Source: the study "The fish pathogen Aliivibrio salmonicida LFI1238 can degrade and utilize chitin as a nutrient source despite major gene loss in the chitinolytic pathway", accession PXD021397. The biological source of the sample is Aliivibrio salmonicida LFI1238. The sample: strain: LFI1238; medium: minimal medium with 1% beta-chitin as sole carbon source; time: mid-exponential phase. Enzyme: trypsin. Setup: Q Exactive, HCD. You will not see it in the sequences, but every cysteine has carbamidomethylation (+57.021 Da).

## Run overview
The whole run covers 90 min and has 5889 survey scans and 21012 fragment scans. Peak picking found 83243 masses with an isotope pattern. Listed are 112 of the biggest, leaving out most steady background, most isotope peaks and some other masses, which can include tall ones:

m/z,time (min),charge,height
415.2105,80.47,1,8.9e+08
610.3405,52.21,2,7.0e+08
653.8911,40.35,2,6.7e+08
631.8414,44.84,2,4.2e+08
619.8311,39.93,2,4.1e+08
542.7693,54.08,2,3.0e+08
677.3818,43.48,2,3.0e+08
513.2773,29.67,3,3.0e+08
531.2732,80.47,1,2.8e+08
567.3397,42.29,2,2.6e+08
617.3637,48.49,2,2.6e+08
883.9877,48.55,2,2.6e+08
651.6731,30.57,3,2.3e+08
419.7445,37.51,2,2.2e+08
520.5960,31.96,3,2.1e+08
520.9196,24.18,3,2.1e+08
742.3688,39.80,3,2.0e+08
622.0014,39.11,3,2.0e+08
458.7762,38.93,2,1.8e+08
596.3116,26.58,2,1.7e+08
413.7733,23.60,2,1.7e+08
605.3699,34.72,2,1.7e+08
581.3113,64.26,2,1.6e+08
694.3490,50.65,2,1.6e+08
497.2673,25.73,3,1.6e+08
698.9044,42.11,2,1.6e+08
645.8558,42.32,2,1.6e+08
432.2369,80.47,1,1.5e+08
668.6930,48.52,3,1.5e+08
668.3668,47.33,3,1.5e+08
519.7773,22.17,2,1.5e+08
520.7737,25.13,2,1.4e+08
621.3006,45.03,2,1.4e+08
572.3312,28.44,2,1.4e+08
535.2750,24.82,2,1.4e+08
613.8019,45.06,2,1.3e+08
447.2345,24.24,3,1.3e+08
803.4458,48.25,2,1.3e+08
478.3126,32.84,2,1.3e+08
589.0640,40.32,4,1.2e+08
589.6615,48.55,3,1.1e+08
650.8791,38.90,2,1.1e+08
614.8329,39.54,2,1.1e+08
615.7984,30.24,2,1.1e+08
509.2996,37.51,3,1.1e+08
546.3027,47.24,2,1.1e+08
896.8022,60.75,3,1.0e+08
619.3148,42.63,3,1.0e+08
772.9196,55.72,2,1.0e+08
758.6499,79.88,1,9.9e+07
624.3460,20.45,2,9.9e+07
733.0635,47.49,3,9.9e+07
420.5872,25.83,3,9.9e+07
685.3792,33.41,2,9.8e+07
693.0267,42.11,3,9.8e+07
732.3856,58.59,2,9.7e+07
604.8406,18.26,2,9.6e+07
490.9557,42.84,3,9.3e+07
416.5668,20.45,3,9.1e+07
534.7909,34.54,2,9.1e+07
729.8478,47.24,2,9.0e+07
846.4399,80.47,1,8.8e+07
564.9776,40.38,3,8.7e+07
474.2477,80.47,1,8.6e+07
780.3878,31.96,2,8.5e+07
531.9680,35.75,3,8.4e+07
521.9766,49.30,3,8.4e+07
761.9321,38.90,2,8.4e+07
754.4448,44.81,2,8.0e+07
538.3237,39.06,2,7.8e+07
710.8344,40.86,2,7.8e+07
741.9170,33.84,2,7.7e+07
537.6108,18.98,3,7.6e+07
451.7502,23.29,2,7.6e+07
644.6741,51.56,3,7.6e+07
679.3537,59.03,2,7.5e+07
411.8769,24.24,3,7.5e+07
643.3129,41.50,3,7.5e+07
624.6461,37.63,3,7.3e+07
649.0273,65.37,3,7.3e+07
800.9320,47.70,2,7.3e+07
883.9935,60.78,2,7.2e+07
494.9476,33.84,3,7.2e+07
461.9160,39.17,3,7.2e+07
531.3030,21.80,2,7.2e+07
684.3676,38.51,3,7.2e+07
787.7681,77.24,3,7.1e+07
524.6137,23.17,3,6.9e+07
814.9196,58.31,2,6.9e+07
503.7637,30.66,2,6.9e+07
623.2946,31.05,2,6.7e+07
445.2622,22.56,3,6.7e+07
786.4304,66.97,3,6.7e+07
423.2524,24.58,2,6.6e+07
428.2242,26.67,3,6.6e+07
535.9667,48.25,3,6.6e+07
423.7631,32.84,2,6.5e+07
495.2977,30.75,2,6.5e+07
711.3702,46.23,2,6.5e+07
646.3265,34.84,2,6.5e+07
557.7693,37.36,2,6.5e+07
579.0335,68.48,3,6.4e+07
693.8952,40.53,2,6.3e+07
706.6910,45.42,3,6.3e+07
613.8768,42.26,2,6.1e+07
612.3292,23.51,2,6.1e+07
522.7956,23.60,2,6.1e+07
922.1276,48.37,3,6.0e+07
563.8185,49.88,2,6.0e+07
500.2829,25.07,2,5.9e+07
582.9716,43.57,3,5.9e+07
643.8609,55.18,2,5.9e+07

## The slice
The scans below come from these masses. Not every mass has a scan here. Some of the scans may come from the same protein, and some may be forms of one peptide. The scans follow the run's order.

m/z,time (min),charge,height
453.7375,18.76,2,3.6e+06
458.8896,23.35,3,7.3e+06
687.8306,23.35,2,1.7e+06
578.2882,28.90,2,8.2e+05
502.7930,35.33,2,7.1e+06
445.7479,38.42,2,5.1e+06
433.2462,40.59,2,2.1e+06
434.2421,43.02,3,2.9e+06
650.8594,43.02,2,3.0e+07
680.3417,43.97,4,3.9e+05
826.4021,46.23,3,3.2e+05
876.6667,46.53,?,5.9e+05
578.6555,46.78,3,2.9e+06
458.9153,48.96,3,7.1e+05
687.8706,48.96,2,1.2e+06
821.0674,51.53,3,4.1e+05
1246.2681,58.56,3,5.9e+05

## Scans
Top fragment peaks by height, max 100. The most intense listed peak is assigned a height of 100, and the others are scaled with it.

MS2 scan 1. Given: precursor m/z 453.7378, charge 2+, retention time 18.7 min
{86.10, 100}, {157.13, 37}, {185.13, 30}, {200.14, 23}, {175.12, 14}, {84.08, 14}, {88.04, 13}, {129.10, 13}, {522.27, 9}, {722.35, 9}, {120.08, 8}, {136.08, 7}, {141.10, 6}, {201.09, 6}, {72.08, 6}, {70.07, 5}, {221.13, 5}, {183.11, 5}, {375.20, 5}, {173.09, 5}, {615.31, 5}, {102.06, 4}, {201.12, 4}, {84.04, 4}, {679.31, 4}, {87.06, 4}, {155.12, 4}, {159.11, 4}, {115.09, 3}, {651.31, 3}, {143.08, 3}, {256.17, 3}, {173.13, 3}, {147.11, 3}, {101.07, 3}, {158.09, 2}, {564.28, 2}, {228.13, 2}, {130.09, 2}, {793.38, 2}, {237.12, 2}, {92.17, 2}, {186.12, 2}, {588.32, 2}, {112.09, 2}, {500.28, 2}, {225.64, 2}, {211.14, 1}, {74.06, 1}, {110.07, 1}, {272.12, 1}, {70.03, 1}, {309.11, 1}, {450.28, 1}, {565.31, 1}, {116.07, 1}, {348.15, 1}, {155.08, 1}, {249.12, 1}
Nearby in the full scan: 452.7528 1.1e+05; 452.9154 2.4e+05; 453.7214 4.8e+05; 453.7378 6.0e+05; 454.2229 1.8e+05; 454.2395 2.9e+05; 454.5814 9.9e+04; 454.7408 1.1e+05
Assignments:
ion	m/z
y1	175.12
y3	375.20
y4	522.27
y5	651.31
y6	722.35
y7	793.38
b2	185.13
b3	256.17
y1-NH3	158.09
a2	157.13
AA-CO internal	115.09
AA internal	143.08
AE-CO internal	173.09
AE internal	201.09
AAE internal	272.12
AEF internal	348.15
imm E-H2O	84.04
imm L/I	86.10
imm E	102.06
imm R-NH3	112.09
imm F	120.08
Best match: LAAEFAER 0.99
Protein: 2-amino-3-ketobutyrate coenzyme A ligase (kbl, B6ESA3)

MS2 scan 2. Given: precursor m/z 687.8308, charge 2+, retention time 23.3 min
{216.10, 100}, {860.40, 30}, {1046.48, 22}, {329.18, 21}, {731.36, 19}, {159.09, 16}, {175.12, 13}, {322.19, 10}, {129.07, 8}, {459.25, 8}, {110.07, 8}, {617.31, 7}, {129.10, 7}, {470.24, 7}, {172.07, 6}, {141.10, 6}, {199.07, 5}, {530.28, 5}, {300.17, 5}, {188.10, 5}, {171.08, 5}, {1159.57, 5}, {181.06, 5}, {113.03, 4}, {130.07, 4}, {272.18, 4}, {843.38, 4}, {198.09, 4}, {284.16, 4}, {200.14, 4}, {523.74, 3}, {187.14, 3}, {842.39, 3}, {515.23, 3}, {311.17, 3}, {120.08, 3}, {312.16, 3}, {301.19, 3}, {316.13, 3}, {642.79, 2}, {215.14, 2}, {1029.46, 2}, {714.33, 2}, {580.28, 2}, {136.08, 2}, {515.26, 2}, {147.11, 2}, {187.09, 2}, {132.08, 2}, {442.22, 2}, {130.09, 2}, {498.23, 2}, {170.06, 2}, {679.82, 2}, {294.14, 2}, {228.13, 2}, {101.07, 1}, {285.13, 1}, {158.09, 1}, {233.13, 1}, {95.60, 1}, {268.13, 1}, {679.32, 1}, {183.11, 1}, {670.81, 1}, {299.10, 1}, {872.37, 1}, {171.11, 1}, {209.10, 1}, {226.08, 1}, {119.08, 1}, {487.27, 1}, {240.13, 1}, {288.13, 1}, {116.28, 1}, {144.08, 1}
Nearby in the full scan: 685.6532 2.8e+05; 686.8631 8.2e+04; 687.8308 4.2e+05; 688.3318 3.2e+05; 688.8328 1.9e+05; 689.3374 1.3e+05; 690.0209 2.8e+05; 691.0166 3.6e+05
Assignments:
ion	m/z
y1	175.12
y2	322.19
y3	459.25
y4	530.28
y5	617.31
y6	731.36
y7	860.40
y8	1046.48
y8++	523.74
y9	1159.57
y9++	580.28
b2	216.10
b3	329.18
b4	515.26
y1-NH3	158.09
y3-NH3	442.22
y6-NH3	714.33
y7-H2O	842.39
y7-NH3	843.38
y8-NH3	1029.46
y8-NH3++	515.23
b2-H2O	198.09
b2-NH3	199.07
b3-H2O	311.17
b3-NH3	312.16
b4-NH3	498.23
a2	188.10
a3	301.19
a4	487.27
precursor-NH3++	679.32
NL-CO internal	200.14
AH internal	209.10
NL internal	228.13
LW-CO internal	272.18
HF internal	285.13
WE-CO internal	288.13
LW internal	300.17
WE internal	316.13
imm H	110.07
imm F	120.08
imm W	159.09
precursor-NH3++ iso1	679.82
Best match: TNLWENSAHFR 0.99
Protein: 2-amino-3-ketobutyrate coenzyme A ligase (kbl, B6ESA3)

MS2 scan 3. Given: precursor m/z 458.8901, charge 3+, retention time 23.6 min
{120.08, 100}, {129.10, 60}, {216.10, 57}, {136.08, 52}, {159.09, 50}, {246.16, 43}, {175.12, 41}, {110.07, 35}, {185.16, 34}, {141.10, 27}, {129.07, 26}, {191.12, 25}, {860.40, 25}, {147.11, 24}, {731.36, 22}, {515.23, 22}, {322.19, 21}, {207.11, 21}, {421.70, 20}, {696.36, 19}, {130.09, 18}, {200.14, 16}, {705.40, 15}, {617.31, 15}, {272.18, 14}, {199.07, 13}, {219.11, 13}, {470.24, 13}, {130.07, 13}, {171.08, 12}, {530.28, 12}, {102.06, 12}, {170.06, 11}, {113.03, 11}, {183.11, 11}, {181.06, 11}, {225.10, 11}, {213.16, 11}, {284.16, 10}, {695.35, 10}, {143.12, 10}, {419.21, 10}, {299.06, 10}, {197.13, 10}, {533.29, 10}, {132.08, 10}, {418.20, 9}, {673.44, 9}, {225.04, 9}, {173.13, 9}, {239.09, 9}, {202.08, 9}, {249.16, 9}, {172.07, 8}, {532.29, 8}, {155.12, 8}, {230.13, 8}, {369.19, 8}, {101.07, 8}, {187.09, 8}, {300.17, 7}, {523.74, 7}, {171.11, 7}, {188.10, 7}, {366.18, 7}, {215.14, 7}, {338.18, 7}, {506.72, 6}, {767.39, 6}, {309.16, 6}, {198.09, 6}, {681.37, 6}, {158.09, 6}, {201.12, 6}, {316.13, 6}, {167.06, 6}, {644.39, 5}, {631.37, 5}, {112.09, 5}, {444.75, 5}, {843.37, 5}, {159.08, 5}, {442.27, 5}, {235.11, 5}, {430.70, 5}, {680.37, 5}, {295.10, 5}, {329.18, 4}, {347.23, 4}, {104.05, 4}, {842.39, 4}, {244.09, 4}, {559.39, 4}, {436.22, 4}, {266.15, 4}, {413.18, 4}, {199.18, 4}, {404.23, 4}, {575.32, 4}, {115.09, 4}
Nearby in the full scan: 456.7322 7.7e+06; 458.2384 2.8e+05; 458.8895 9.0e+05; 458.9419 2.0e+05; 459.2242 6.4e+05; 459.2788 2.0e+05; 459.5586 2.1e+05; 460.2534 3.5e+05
Same neutral mass as scan 2, in a different charge state and at about the same time. Recurring here: scan 2's b3, y1, y2, y4, y5, y6, y7 and y8++.
Assignments:
ion	m/z
y1	175.12
y2	322.19
y3++	230.13
y4	530.28
y5	617.31
y5++	309.16
y6	731.36
y6++	366.18
y7	860.40
y7++	430.70
y8++	523.74
b2	216.10
b3	329.18
y1-NH3	158.09
y7-H2O	842.39
y7-NH3	843.37
y7-H2O++	421.70
y8-NH3++	515.23
b2-H2O	198.09
b2-NH3	199.07
a2	188.10
imm E	102.06
imm H	110.07
imm R-NH3	112.09
imm F	120.08
imm W	159.09
Best match: TNLWENSAHFR 0.99
Protein: 2-amino-3-ketobutyrate coenzyme A ligase (kbl, B6ESA3)

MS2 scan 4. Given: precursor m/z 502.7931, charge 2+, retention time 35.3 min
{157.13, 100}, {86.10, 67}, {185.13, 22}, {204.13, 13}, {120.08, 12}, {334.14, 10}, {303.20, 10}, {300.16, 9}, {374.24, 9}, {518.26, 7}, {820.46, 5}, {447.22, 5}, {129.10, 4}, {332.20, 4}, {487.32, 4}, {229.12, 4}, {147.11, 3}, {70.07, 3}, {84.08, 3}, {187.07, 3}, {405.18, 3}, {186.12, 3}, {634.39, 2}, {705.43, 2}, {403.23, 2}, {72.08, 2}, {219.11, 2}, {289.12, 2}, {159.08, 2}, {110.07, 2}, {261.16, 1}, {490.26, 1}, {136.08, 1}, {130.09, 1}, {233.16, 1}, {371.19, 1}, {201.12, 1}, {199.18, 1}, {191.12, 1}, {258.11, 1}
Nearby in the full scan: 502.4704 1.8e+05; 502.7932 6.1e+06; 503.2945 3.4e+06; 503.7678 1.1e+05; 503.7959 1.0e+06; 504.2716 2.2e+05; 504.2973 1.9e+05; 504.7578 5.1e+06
Assignments:
ion	m/z
y1	147.11
y2	204.13
y3	303.20
y4	374.24
y5	487.32
y6	634.39
y7	705.43
y8	820.46
b2	185.13
b3	300.16
b4	371.19
b5	518.26
y1-H2O	129.10
y1-NH3	130.09
y2-H2O	186.12
a2	157.13
a5	490.26
DA-CO internal	159.08
DA internal	187.07
AF-CO internal	191.12
ID-CO internal	201.12
AF internal	219.11
ID internal	229.12
FI-CO internal	233.16
FI internal	261.16
AFI internal	332.20
DAF internal	334.14
AFIA internal	403.23
IDAF internal	447.22
imm V	72.08
imm K-NH3	84.08
imm L/I	86.10
imm F	120.08
Best match: AIDAFIAVGK 0.99
Protein: 2-amino-3-ketobutyrate coenzyme A ligase (kbl, B6ESA3)

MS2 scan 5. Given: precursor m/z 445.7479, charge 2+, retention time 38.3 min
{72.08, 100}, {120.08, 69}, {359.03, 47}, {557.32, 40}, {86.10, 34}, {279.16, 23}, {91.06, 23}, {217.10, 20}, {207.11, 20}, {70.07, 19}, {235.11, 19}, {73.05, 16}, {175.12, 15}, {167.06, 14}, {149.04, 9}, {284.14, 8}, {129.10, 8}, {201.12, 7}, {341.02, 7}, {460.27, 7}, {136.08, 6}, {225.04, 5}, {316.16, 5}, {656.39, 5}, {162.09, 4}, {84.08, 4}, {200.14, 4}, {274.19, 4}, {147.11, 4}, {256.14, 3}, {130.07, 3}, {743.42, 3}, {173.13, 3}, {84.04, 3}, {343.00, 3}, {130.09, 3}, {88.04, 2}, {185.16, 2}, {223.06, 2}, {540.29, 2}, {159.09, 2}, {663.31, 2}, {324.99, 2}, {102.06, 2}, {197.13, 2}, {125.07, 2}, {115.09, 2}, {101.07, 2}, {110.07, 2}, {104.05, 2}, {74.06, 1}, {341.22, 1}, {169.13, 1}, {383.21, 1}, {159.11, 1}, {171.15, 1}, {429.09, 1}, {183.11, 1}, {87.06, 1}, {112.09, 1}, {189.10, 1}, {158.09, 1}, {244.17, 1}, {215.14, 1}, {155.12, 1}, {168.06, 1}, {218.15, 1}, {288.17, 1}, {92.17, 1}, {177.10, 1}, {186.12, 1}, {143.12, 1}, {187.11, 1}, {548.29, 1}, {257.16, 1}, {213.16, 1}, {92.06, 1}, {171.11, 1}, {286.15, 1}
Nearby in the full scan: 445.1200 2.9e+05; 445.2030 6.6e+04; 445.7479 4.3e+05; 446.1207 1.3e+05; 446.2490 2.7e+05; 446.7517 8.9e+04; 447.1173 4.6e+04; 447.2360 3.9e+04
Assignments:
ion	m/z
y1	175.12
y2	274.19
y3	460.27
y4	557.32
y4++	279.16
y5	656.39
y6	743.42
b2	235.11
y1-NH3	158.09
y2-NH3	257.16
y4-NH3	540.29
b2-H2O	217.10
b3-H2O	316.16
a2	207.11
SV-CO internal	159.11
VP-CO internal	169.13
SV internal	187.11
VP internal	197.13
PW-CO internal	256.14
PW internal	284.14
WV internal	286.15
VPW internal	383.21
imm P	70.07
imm V	72.08
imm R-NH3	112.09
imm F	120.08
imm W	159.09
Best match: FSVPWVR 0.99
Protein: 7,8-dihydroneopterin aldolase (folB, B6EM13)

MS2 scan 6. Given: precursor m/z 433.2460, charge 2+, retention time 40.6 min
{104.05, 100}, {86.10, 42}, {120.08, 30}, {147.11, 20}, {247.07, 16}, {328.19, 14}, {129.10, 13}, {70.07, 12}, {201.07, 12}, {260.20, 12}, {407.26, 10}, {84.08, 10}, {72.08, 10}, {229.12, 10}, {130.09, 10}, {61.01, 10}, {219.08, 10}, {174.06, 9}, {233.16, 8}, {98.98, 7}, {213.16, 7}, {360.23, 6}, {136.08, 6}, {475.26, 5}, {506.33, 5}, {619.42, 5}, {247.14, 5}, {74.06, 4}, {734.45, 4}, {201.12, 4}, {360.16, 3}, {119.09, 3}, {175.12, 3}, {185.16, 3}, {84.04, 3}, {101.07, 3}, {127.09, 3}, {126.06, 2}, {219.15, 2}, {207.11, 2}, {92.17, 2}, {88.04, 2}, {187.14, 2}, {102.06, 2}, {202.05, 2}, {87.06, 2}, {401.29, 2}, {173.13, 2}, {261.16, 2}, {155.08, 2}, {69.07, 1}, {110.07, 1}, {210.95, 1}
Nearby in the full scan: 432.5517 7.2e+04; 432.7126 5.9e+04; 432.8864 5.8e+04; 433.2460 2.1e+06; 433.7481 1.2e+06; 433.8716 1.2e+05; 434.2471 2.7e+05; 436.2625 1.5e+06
Assignments:
ion	m/z
y1	147.11
y2	260.20
y3	407.26
y4	506.33
y5	619.42
y6	734.45
b2	247.07
b3	360.16
y1-H2O	129.10
y1-NH3	130.09
a2	219.08
LV-CO internal	185.16
DL-CO internal	201.12
LV internal	213.16
VF-CO internal	219.15
DL internal	229.12
FI-CO internal	233.16
VF internal	247.14
FI internal	261.16
DLV internal	328.19
LVF internal	360.23
DLVF internal	475.26
imm V	72.08
imm K-NH3	84.08
imm L/I	86.10
imm D	88.04
imm M	104.05
imm F	120.08
Best match: MDLVFIK 0.99
Protein: 7,8-dihydroneopterin aldolase (folB, B6EM13)

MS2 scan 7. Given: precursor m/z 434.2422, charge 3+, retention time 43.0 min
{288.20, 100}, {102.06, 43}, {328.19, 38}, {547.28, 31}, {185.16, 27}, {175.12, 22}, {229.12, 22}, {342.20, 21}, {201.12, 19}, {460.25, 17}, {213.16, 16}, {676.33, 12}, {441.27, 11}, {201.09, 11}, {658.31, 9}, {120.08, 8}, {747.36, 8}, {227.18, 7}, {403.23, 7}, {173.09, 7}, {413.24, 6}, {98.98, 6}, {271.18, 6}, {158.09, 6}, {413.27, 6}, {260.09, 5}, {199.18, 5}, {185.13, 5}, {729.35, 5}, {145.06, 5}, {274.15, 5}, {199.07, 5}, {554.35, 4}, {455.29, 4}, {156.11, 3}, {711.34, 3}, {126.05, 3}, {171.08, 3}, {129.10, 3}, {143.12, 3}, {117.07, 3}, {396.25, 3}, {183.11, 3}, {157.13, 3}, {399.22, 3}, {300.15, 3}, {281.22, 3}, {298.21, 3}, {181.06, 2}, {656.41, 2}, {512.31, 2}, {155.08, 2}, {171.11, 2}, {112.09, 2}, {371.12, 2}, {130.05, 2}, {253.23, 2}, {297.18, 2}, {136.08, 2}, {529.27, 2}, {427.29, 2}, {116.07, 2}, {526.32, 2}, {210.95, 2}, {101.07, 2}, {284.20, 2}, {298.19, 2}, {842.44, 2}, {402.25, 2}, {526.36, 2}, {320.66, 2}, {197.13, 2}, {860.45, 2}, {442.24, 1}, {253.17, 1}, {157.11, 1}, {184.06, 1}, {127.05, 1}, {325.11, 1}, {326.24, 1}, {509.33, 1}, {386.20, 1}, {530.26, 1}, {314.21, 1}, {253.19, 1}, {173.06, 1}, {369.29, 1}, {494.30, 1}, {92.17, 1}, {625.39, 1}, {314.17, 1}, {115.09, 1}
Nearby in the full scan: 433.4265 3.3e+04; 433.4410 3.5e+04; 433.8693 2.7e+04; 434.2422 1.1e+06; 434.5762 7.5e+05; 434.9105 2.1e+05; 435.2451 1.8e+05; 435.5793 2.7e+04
Assignments:
ion	m/z
y1	175.12
y2	288.20
y3	403.23
y4	460.25
y5	547.28
y5++	274.15
y6	676.33
y7	747.36
y8	860.45
b2	213.16
b3	328.19
b4	441.27
b5	554.35
b6	625.39
y1-H2O	157.11
y1-NH3	158.09
y2-NH3	271.18
y3-NH3	386.20
y4-H2O	442.24
y5-H2O	529.27
y5-NH3	530.26
y6-H2O	658.31
y7-H2O	729.35
y8-H2O	842.44
a2	185.16
a4	413.27
a5	526.36
SG-CO internal	117.07
SG-H2O internal	127.05
SG internal	145.06
LA-CO internal	157.13
GD internal	173.06
AE-CO internal	173.09
LA internal	185.13
LL-CO internal	199.18
AE internal	201.09
LD-CO internal	201.12
LL internal	227.18
LD internal	229.12
SGD internal	260.09
LLA internal	298.21
LAE internal	314.17
LDL internal	342.20
DLLA internal	413.24
LDLL internal	455.29
imm E	102.06
imm R-NH3	112.09
Best match: VLDLLAESGDLR 0.99
Protein: 2-amino-3-ketobutyrate coenzyme A ligase (kbl, B6ESA3)

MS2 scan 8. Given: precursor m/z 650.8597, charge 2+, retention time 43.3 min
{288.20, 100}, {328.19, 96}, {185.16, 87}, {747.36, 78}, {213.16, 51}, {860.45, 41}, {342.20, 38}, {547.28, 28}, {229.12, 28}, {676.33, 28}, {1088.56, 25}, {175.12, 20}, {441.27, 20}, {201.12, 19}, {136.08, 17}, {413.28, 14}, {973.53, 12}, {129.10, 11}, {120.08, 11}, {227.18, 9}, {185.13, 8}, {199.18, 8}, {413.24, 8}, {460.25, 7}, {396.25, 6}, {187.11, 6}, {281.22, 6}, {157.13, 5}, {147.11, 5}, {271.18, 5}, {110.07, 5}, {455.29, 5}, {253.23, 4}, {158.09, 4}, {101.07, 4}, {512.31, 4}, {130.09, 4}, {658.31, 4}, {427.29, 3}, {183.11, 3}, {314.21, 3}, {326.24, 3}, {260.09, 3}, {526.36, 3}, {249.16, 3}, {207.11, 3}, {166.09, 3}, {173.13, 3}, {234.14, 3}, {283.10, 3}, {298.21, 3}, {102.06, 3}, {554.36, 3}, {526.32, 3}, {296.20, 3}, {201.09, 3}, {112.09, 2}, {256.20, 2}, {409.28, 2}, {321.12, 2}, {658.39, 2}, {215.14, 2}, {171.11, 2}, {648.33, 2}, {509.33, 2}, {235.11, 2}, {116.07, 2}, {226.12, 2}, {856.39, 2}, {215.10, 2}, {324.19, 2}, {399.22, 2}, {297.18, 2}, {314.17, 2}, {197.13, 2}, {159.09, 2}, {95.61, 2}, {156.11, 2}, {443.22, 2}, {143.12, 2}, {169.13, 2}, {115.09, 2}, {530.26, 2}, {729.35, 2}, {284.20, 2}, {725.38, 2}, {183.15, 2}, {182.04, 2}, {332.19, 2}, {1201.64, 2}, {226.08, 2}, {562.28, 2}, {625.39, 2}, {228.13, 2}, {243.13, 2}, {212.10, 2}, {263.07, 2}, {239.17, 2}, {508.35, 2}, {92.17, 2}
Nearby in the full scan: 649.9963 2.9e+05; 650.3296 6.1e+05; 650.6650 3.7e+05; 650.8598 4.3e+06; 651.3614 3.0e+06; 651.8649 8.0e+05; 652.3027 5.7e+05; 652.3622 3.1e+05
The same neutral mass as scan 7, in a different charge state and at about the same time. Recurring here: scan 7's b6, y1, y2, y4, y5, y6, y7 and y8.
Assignments:
ion	m/z
y1	175.12
y2	288.20
y4	460.25
y5	547.28
y6	676.33
y7	747.36
y8	860.45
y9	973.53
y10	1088.56
y11	1201.64
b2	213.16
b3	328.19
b4	441.27
b5	554.36
b6	625.39
y1-NH3	158.09
y2-NH3	271.18
y4-NH3	443.22
y5-NH3	530.26
y6-H2O	658.31
y7-H2O	729.35
a2	185.16
a4	413.28
a5	526.36
LA-CO internal	157.13
LA internal	185.13
LL-CO internal	199.18
AE internal	201.09
LD-CO internal	201.12
LL internal	227.18
LD internal	229.12
SGD internal	260.09
LLA internal	298.21
LAE internal	314.17
LDL internal	342.20
DLLA internal	413.24
LDLL internal	455.29
imm E	102.06
imm R-NH3	112.09
Best match: VLDLLAESGDLR 0.99
Protein: 2-amino-3-ketobutyrate coenzyme A ligase (kbl, B6ESA3)

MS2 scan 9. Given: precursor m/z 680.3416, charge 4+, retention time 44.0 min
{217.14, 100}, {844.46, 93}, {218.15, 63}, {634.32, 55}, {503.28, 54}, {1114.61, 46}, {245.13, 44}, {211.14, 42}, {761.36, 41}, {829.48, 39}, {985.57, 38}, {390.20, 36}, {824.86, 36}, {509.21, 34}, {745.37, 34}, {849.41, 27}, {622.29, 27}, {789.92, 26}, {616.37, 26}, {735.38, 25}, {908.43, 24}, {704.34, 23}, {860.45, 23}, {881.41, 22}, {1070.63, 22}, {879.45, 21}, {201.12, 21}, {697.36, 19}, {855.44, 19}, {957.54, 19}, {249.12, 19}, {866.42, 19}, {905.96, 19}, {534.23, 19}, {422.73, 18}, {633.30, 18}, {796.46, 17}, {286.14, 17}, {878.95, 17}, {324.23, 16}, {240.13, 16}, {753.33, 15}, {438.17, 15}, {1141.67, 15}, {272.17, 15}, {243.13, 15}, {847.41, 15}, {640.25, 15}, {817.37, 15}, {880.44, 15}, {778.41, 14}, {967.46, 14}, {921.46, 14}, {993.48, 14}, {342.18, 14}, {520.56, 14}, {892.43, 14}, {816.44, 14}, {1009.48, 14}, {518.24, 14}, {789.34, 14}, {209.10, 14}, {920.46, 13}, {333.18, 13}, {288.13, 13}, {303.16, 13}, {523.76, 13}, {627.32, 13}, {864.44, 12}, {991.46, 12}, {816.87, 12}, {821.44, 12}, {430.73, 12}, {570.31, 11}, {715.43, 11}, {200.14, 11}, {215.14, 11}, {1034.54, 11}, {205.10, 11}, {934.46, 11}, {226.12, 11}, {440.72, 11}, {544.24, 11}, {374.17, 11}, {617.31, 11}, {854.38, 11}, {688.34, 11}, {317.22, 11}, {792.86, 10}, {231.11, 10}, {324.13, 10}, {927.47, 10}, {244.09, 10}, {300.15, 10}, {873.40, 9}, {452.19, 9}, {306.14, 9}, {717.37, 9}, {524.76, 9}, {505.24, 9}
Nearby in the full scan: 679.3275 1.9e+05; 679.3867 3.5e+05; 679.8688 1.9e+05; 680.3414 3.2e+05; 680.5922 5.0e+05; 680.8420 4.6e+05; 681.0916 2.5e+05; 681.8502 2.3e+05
Assignments:
ion	m/z
y2	218.15
y3	333.18
y4	390.20
y5	503.28
y6	634.32
y8	844.46
y8++	422.73
y9	957.54
y10	1070.63
y11	1141.67
y16++	789.92
y17++	855.44
y18++	905.96
b4	534.23
b5	633.30
b6	704.34
b7	761.36
b8	908.43
b9	1009.48
b9++	505.24
b15++	789.34
b16++	824.86
b17++	881.41
y2-H2O	200.14
y2-NH3	201.12
b7-CH4SO	697.36
b9-H2O	991.46
a8	880.44
GAD internal	244.09
LGD internal	286.14
GFT-H2O internal	288.13
EVA internal	300.15
GFT internal	306.14
ADH internal	324.13
IIP internal	324.23
PIM internal	342.18
PIMLGD internal	627.32
Best match: TRM(+15.99)EVAGFTMGGADHAIIPIMLGDAK 0.99
Protein: 2-amino-3-ketobutyrate coenzyme A ligase (kbl, B6ESA3)

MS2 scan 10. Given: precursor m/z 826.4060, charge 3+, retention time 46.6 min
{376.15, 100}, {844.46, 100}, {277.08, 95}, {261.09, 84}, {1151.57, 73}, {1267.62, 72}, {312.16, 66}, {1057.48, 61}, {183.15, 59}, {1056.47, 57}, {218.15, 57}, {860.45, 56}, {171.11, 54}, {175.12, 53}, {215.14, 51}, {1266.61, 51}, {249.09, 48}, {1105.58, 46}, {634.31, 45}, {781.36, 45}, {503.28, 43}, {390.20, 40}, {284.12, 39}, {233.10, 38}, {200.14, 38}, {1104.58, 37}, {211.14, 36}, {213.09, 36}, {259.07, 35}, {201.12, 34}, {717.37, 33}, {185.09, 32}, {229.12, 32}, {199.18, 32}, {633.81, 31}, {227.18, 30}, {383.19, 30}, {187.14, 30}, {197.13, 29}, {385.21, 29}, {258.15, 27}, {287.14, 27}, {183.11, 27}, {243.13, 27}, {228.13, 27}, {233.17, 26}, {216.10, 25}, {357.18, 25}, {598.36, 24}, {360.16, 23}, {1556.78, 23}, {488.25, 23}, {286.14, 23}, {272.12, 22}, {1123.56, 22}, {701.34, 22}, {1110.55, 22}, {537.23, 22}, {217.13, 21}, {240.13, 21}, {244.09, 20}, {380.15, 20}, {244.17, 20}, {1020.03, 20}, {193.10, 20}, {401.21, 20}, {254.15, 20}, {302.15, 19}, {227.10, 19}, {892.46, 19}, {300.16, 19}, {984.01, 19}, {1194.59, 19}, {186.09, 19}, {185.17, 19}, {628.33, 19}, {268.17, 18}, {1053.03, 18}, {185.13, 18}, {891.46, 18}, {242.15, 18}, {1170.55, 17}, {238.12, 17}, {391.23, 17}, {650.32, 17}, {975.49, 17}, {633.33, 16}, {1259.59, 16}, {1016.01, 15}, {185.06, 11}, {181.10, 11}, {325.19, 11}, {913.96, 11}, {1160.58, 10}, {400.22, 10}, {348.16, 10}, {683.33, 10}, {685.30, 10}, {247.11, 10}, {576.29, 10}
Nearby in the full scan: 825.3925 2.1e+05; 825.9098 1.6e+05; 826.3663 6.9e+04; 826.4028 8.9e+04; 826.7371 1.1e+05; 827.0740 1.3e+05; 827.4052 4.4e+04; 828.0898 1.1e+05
Relative to scan 9, the neutral mass is about 241.14 Da lighter. Recurring here: scan 9's y2, y4, y5 and y8.
Assignments:
ion	m/z
y2	218.15
y4	390.20
y5	503.28
y8	844.46
y18++	913.96
y20++	1016.01
b2	277.08
b3	376.15
y2-H2O	200.14
y2-NH3	201.12
y20-CH4SO++	984.01
b2-CH4SO	213.09
b2-H2O	259.07
b3-CH4SO	312.16
b4-CH4SO	383.19
a2	249.09
a3	348.16
GGA internal	186.09
VAG internal	228.13
GAD internal	244.09
LGD internal	286.14
EVA internal	300.16
EVAG internal	357.18
Best match: M(+15.99)EVAGFTM(+15.99)GGADHAIIPIMLGDAK 0.50; else M(+15.99)EVAGFTMGGADHAIIPIM(+15.99)LGDAK 0.40
Too few site-determining ions to place the modification firmly.
Protein: 2-amino-3-ketobutyrate coenzyme A ligase (kbl, B6ESA3)

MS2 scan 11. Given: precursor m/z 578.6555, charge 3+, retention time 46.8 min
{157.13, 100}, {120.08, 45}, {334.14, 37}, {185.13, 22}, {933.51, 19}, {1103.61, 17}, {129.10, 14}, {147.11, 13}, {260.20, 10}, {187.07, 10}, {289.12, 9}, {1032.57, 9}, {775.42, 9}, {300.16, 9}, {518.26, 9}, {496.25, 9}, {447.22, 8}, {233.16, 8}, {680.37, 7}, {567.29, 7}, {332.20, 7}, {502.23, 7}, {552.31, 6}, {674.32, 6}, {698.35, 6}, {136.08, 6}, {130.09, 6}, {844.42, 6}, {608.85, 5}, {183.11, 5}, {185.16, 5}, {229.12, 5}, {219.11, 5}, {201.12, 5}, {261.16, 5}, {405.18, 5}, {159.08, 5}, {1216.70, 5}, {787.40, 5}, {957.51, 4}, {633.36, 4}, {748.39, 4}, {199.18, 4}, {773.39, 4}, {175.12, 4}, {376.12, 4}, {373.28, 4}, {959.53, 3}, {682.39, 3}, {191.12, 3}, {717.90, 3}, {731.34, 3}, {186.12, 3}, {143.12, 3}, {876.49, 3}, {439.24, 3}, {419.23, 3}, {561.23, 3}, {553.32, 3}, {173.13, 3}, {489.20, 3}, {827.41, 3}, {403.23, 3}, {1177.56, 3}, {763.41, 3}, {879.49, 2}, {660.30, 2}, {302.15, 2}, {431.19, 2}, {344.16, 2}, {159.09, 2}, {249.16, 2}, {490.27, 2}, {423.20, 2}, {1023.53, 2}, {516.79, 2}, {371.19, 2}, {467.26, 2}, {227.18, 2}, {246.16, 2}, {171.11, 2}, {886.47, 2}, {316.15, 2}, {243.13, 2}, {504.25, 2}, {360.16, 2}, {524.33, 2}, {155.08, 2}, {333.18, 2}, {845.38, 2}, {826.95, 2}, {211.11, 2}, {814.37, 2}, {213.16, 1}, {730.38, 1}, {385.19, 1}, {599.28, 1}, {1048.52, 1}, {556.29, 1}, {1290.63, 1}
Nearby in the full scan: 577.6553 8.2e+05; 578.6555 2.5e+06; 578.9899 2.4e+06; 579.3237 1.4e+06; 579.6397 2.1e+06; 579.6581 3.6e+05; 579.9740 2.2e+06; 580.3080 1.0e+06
Compared with scan 4, this peptide measures about 729.37 Da heavier. The peaks in common include that scan's b2, b3, b4, b5 and y1. Shifted by that mass: that scan's y2 to 933.51 (y8 here), y3 to 1032.57 (y9 here), y4 to 1103.61 (y10 here), y5 to 1216.70 (y11 here).
Assignments:
ion	m/z
y1	147.11
y2	260.20
y3	373.28
y5	633.36
y6	748.39
y7	876.49
y8	933.51
y8++	467.26
y9	1032.57
y9++	516.79
y10	1103.61
y10++	552.31
y11	1216.70
y11++	608.85
y12++	682.39
y13++	717.90
y14++	775.42
b2	185.13
b3	300.16
b4	371.19
b5	518.26
y1-H2O	129.10
y1-NH3	130.09
y6-H2O	730.38
a2	157.13
a5	490.27
AV-CO internal	143.12
DA-CO internal	159.08
AV internal	171.11
GK internal	186.12
DA internal	187.07
AF-CO internal	191.12
II-CO internal	199.18
ID-CO internal	201.12
AF internal	219.11
II internal	227.18
ID internal	229.12
FI-CO internal	233.16
EI internal	243.13
FI internal	261.16
AFI internal	332.20
DAF internal	334.14
DME internal	376.12
AFIA internal	403.23
IDAF internal	447.22
DMEI internal	489.20
imm F	120.08
Best match: AIDAFIAVGKDMEIIK 0.99
Protein: 2-amino-3-ketobutyrate coenzyme A ligase (kbl, B6ESA3)
Likely co-fragmented peptide: LVPGFEAPVM(+15.99)LAYSAR, charge 3, m/z 579.64; its peaks: y1 175.12, b2 213.16, y2 246.16, y4 496.25, y5 567.29, y6 680.37, y7 827.41, y9 1023.53

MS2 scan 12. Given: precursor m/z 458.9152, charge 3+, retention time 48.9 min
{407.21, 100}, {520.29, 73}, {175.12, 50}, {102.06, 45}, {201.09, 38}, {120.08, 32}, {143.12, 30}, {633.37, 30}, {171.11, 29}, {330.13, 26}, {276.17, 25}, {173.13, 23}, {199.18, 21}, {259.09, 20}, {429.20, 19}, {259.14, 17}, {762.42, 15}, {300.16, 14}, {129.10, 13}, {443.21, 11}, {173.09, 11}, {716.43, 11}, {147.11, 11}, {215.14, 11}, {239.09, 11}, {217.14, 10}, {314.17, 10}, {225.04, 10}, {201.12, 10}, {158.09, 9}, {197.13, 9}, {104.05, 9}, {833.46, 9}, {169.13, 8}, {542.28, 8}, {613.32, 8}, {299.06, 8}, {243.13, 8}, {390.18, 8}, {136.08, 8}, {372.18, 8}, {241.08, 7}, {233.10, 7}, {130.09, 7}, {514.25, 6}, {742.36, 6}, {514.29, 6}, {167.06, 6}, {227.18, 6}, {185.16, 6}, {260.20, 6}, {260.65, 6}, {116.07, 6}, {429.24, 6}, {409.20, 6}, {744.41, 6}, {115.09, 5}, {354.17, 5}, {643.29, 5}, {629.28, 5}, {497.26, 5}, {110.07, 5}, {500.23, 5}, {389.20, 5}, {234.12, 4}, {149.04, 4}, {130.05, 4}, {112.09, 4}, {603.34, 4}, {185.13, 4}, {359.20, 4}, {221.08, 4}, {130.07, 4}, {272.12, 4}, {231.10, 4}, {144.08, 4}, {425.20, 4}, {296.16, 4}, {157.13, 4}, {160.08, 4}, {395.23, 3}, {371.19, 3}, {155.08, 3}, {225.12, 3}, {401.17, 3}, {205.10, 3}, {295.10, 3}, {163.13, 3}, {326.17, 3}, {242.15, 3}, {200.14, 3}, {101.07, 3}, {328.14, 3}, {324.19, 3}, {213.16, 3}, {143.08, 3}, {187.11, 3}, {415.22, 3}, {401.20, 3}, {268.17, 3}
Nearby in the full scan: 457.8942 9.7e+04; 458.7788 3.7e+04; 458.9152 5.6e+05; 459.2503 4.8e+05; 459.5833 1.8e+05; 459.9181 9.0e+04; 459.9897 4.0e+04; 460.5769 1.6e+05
Assignments:
ion	m/z
y1	175.12
y2	276.17
y3	407.21
y4	520.29
y4++	260.65
y5	633.37
y6	762.42
y7	833.46
b2	171.11
b3	300.16
b4	429.20
b5	542.28
b6	613.32
b7	742.36
y1-NH3	158.09
y2-NH3	259.14
y3-H2O	389.20
y3-NH3	390.18
y6-H2O	744.41
a2	143.12
a4	401.20
a5	514.29
IA-CO internal	157.13
AE-CO internal	173.09
IA internal	185.13
LI-CO internal	199.18
AE internal	201.09
MT-CO internal	205.10
EI-CO internal	215.14
EI-H2O internal	225.12
LI internal	227.18
EE-CO internal	231.10
MT internal	233.10
EE-H2O internal	241.08
EI internal	243.13
EE internal	259.09
EIA-H2O internal	296.16
EIA internal	314.17
AEE internal	330.13
EEI-H2O internal	354.17
EEI internal	372.18
AEEI internal	443.21
imm E	102.06
imm M	104.05
imm R-NH3	112.09
Best match: VAEEIAELIMTR 0.99
Protein: 7,8-dihydroneopterin aldolase (folB, B6EM13)

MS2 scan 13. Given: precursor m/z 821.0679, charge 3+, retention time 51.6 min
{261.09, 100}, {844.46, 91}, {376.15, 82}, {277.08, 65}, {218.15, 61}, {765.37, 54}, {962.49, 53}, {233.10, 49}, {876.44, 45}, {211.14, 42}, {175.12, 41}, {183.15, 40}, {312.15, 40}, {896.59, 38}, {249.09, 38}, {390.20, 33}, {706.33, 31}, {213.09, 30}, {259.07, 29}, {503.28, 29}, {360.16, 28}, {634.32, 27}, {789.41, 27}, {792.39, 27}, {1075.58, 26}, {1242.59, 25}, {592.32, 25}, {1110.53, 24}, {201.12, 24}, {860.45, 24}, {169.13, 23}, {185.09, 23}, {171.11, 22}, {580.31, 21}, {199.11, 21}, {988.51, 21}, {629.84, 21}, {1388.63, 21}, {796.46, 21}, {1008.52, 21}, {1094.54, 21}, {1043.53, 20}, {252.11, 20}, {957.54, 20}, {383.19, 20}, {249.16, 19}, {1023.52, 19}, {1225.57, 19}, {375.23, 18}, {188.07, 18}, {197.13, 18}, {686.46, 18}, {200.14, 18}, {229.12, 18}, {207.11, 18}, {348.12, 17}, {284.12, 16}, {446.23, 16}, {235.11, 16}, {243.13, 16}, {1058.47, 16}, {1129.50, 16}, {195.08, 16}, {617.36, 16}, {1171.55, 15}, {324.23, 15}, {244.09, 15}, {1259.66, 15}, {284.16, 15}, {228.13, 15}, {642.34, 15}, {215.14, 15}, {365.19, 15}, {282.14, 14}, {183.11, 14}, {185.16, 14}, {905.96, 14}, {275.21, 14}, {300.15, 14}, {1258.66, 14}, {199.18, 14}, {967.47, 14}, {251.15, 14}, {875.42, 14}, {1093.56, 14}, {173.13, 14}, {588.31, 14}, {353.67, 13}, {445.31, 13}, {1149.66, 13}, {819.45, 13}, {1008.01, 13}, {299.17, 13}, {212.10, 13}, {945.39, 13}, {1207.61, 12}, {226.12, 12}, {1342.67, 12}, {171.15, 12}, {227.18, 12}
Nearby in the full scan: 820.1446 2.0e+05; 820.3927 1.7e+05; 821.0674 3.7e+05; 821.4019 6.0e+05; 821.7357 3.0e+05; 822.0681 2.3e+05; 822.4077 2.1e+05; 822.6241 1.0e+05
Compared with scan 9, the neutral mass is about 257.16 Da lighter. Shared peaks include scan 9's y2, y4, y5, y6, y8, y9 and y18++. Shifted by that mass: scan 9's b4 to 277.08 (b2 here), b5 to 376.15 (b3 here).
Assignments:
ion	m/z
y2	218.15
y4	390.20
y5	503.28
y6	634.32
y8	844.46
y9	957.54
y18++	905.96
y20++	1008.01
y21++	1043.53
b2	277.08
b3	376.15
y2-H2O	200.14
y2-NH3	201.12
b2-CH4SO	213.09
b2-H2O	259.07
b3-CH4SO	312.15
b4-CH4SO	383.19
a2	249.09
VAG internal	228.13
GAD internal	244.09
EVA-H2O internal	282.14
EVA internal	300.15
IIP internal	324.23
y20++ iso1	1008.52
Best match: M(+15.99)EVAGFTMGGADHAIIPIMLGDAK 0.90
Protein: 2-amino-3-ketobutyrate coenzyme A ligase (kbl, B6ESA3)

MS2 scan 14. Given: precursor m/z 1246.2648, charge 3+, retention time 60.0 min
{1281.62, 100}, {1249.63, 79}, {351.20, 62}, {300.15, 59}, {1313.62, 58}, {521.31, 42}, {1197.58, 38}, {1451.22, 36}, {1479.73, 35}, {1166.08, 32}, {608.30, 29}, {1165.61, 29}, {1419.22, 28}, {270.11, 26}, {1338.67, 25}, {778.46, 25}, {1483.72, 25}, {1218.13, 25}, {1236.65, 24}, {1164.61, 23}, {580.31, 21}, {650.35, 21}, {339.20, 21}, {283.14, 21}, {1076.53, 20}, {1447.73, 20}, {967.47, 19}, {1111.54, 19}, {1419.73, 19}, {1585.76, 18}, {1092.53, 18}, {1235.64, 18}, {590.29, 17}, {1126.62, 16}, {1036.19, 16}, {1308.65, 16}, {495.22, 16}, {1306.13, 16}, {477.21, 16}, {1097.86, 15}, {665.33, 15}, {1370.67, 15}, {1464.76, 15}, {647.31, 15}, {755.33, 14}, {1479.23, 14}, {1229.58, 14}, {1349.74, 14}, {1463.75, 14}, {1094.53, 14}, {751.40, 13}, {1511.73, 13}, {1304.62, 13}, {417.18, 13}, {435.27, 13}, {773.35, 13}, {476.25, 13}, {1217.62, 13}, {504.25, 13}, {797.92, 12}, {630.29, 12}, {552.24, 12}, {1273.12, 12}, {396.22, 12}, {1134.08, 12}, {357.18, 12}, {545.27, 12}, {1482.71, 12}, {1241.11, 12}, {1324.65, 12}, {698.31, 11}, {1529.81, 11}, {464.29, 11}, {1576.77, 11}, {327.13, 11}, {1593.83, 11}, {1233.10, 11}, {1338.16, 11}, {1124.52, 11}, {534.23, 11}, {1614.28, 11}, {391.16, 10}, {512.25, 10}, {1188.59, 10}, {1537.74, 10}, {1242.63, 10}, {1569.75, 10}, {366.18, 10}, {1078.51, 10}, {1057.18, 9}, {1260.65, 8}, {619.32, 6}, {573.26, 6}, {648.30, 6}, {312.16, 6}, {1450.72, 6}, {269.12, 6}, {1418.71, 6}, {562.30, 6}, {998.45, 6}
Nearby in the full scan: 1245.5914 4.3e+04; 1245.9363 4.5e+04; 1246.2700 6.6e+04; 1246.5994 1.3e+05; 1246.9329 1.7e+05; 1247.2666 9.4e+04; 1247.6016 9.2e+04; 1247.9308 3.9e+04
Assignments: no assignments
Best match: unassigned

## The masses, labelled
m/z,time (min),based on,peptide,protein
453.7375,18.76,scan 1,LAAEFAER,kbl
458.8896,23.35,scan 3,TNLWENSAHFR,kbl
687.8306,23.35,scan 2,TNLWENSAHFR,kbl
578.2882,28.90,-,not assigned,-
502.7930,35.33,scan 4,AIDAFIAVGK,kbl
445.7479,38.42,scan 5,FSVPWVR,folB
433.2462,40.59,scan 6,MDLVFIK,folB
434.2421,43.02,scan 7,VLDLLAESGDLR,kbl
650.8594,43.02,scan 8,VLDLLAESGDLR,kbl
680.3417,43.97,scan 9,TRM(+15.99)EVAGFTMGGADHAIIPIMLGDAK,kbl
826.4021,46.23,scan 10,M(+15.99)EVAGFTM(+15.99)GGADHAIIPIMLGDAK (site uncertain),kbl
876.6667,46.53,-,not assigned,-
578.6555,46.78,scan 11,AIDAFIAVGKDMEIIK,kbl
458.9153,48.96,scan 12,VAEEIAELIMTR,folB
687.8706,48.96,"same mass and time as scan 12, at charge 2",VAEEIAELIMTR,folB
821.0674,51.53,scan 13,M(+15.99)EVAGFTMGGADHAIIPIMLGDAK,kbl
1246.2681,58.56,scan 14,not assigned,-

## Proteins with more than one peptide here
- Scans 1, 2, 3, 4, 7, 8, 9, 10, 11 and 13: 7 peptides of 2-amino-3-ketobutyrate coenzyme A ligase (kbl, B6ESA3). These scans cover residues 288-344 and 383-398 of its 398 residues.
- Scans 5, 6 and 12: 3 peptides of 7,8-dihydroneopterin aldolase (folB, B6EM13). These scans cover residues 1-7 and 75-93 of its 117 residues.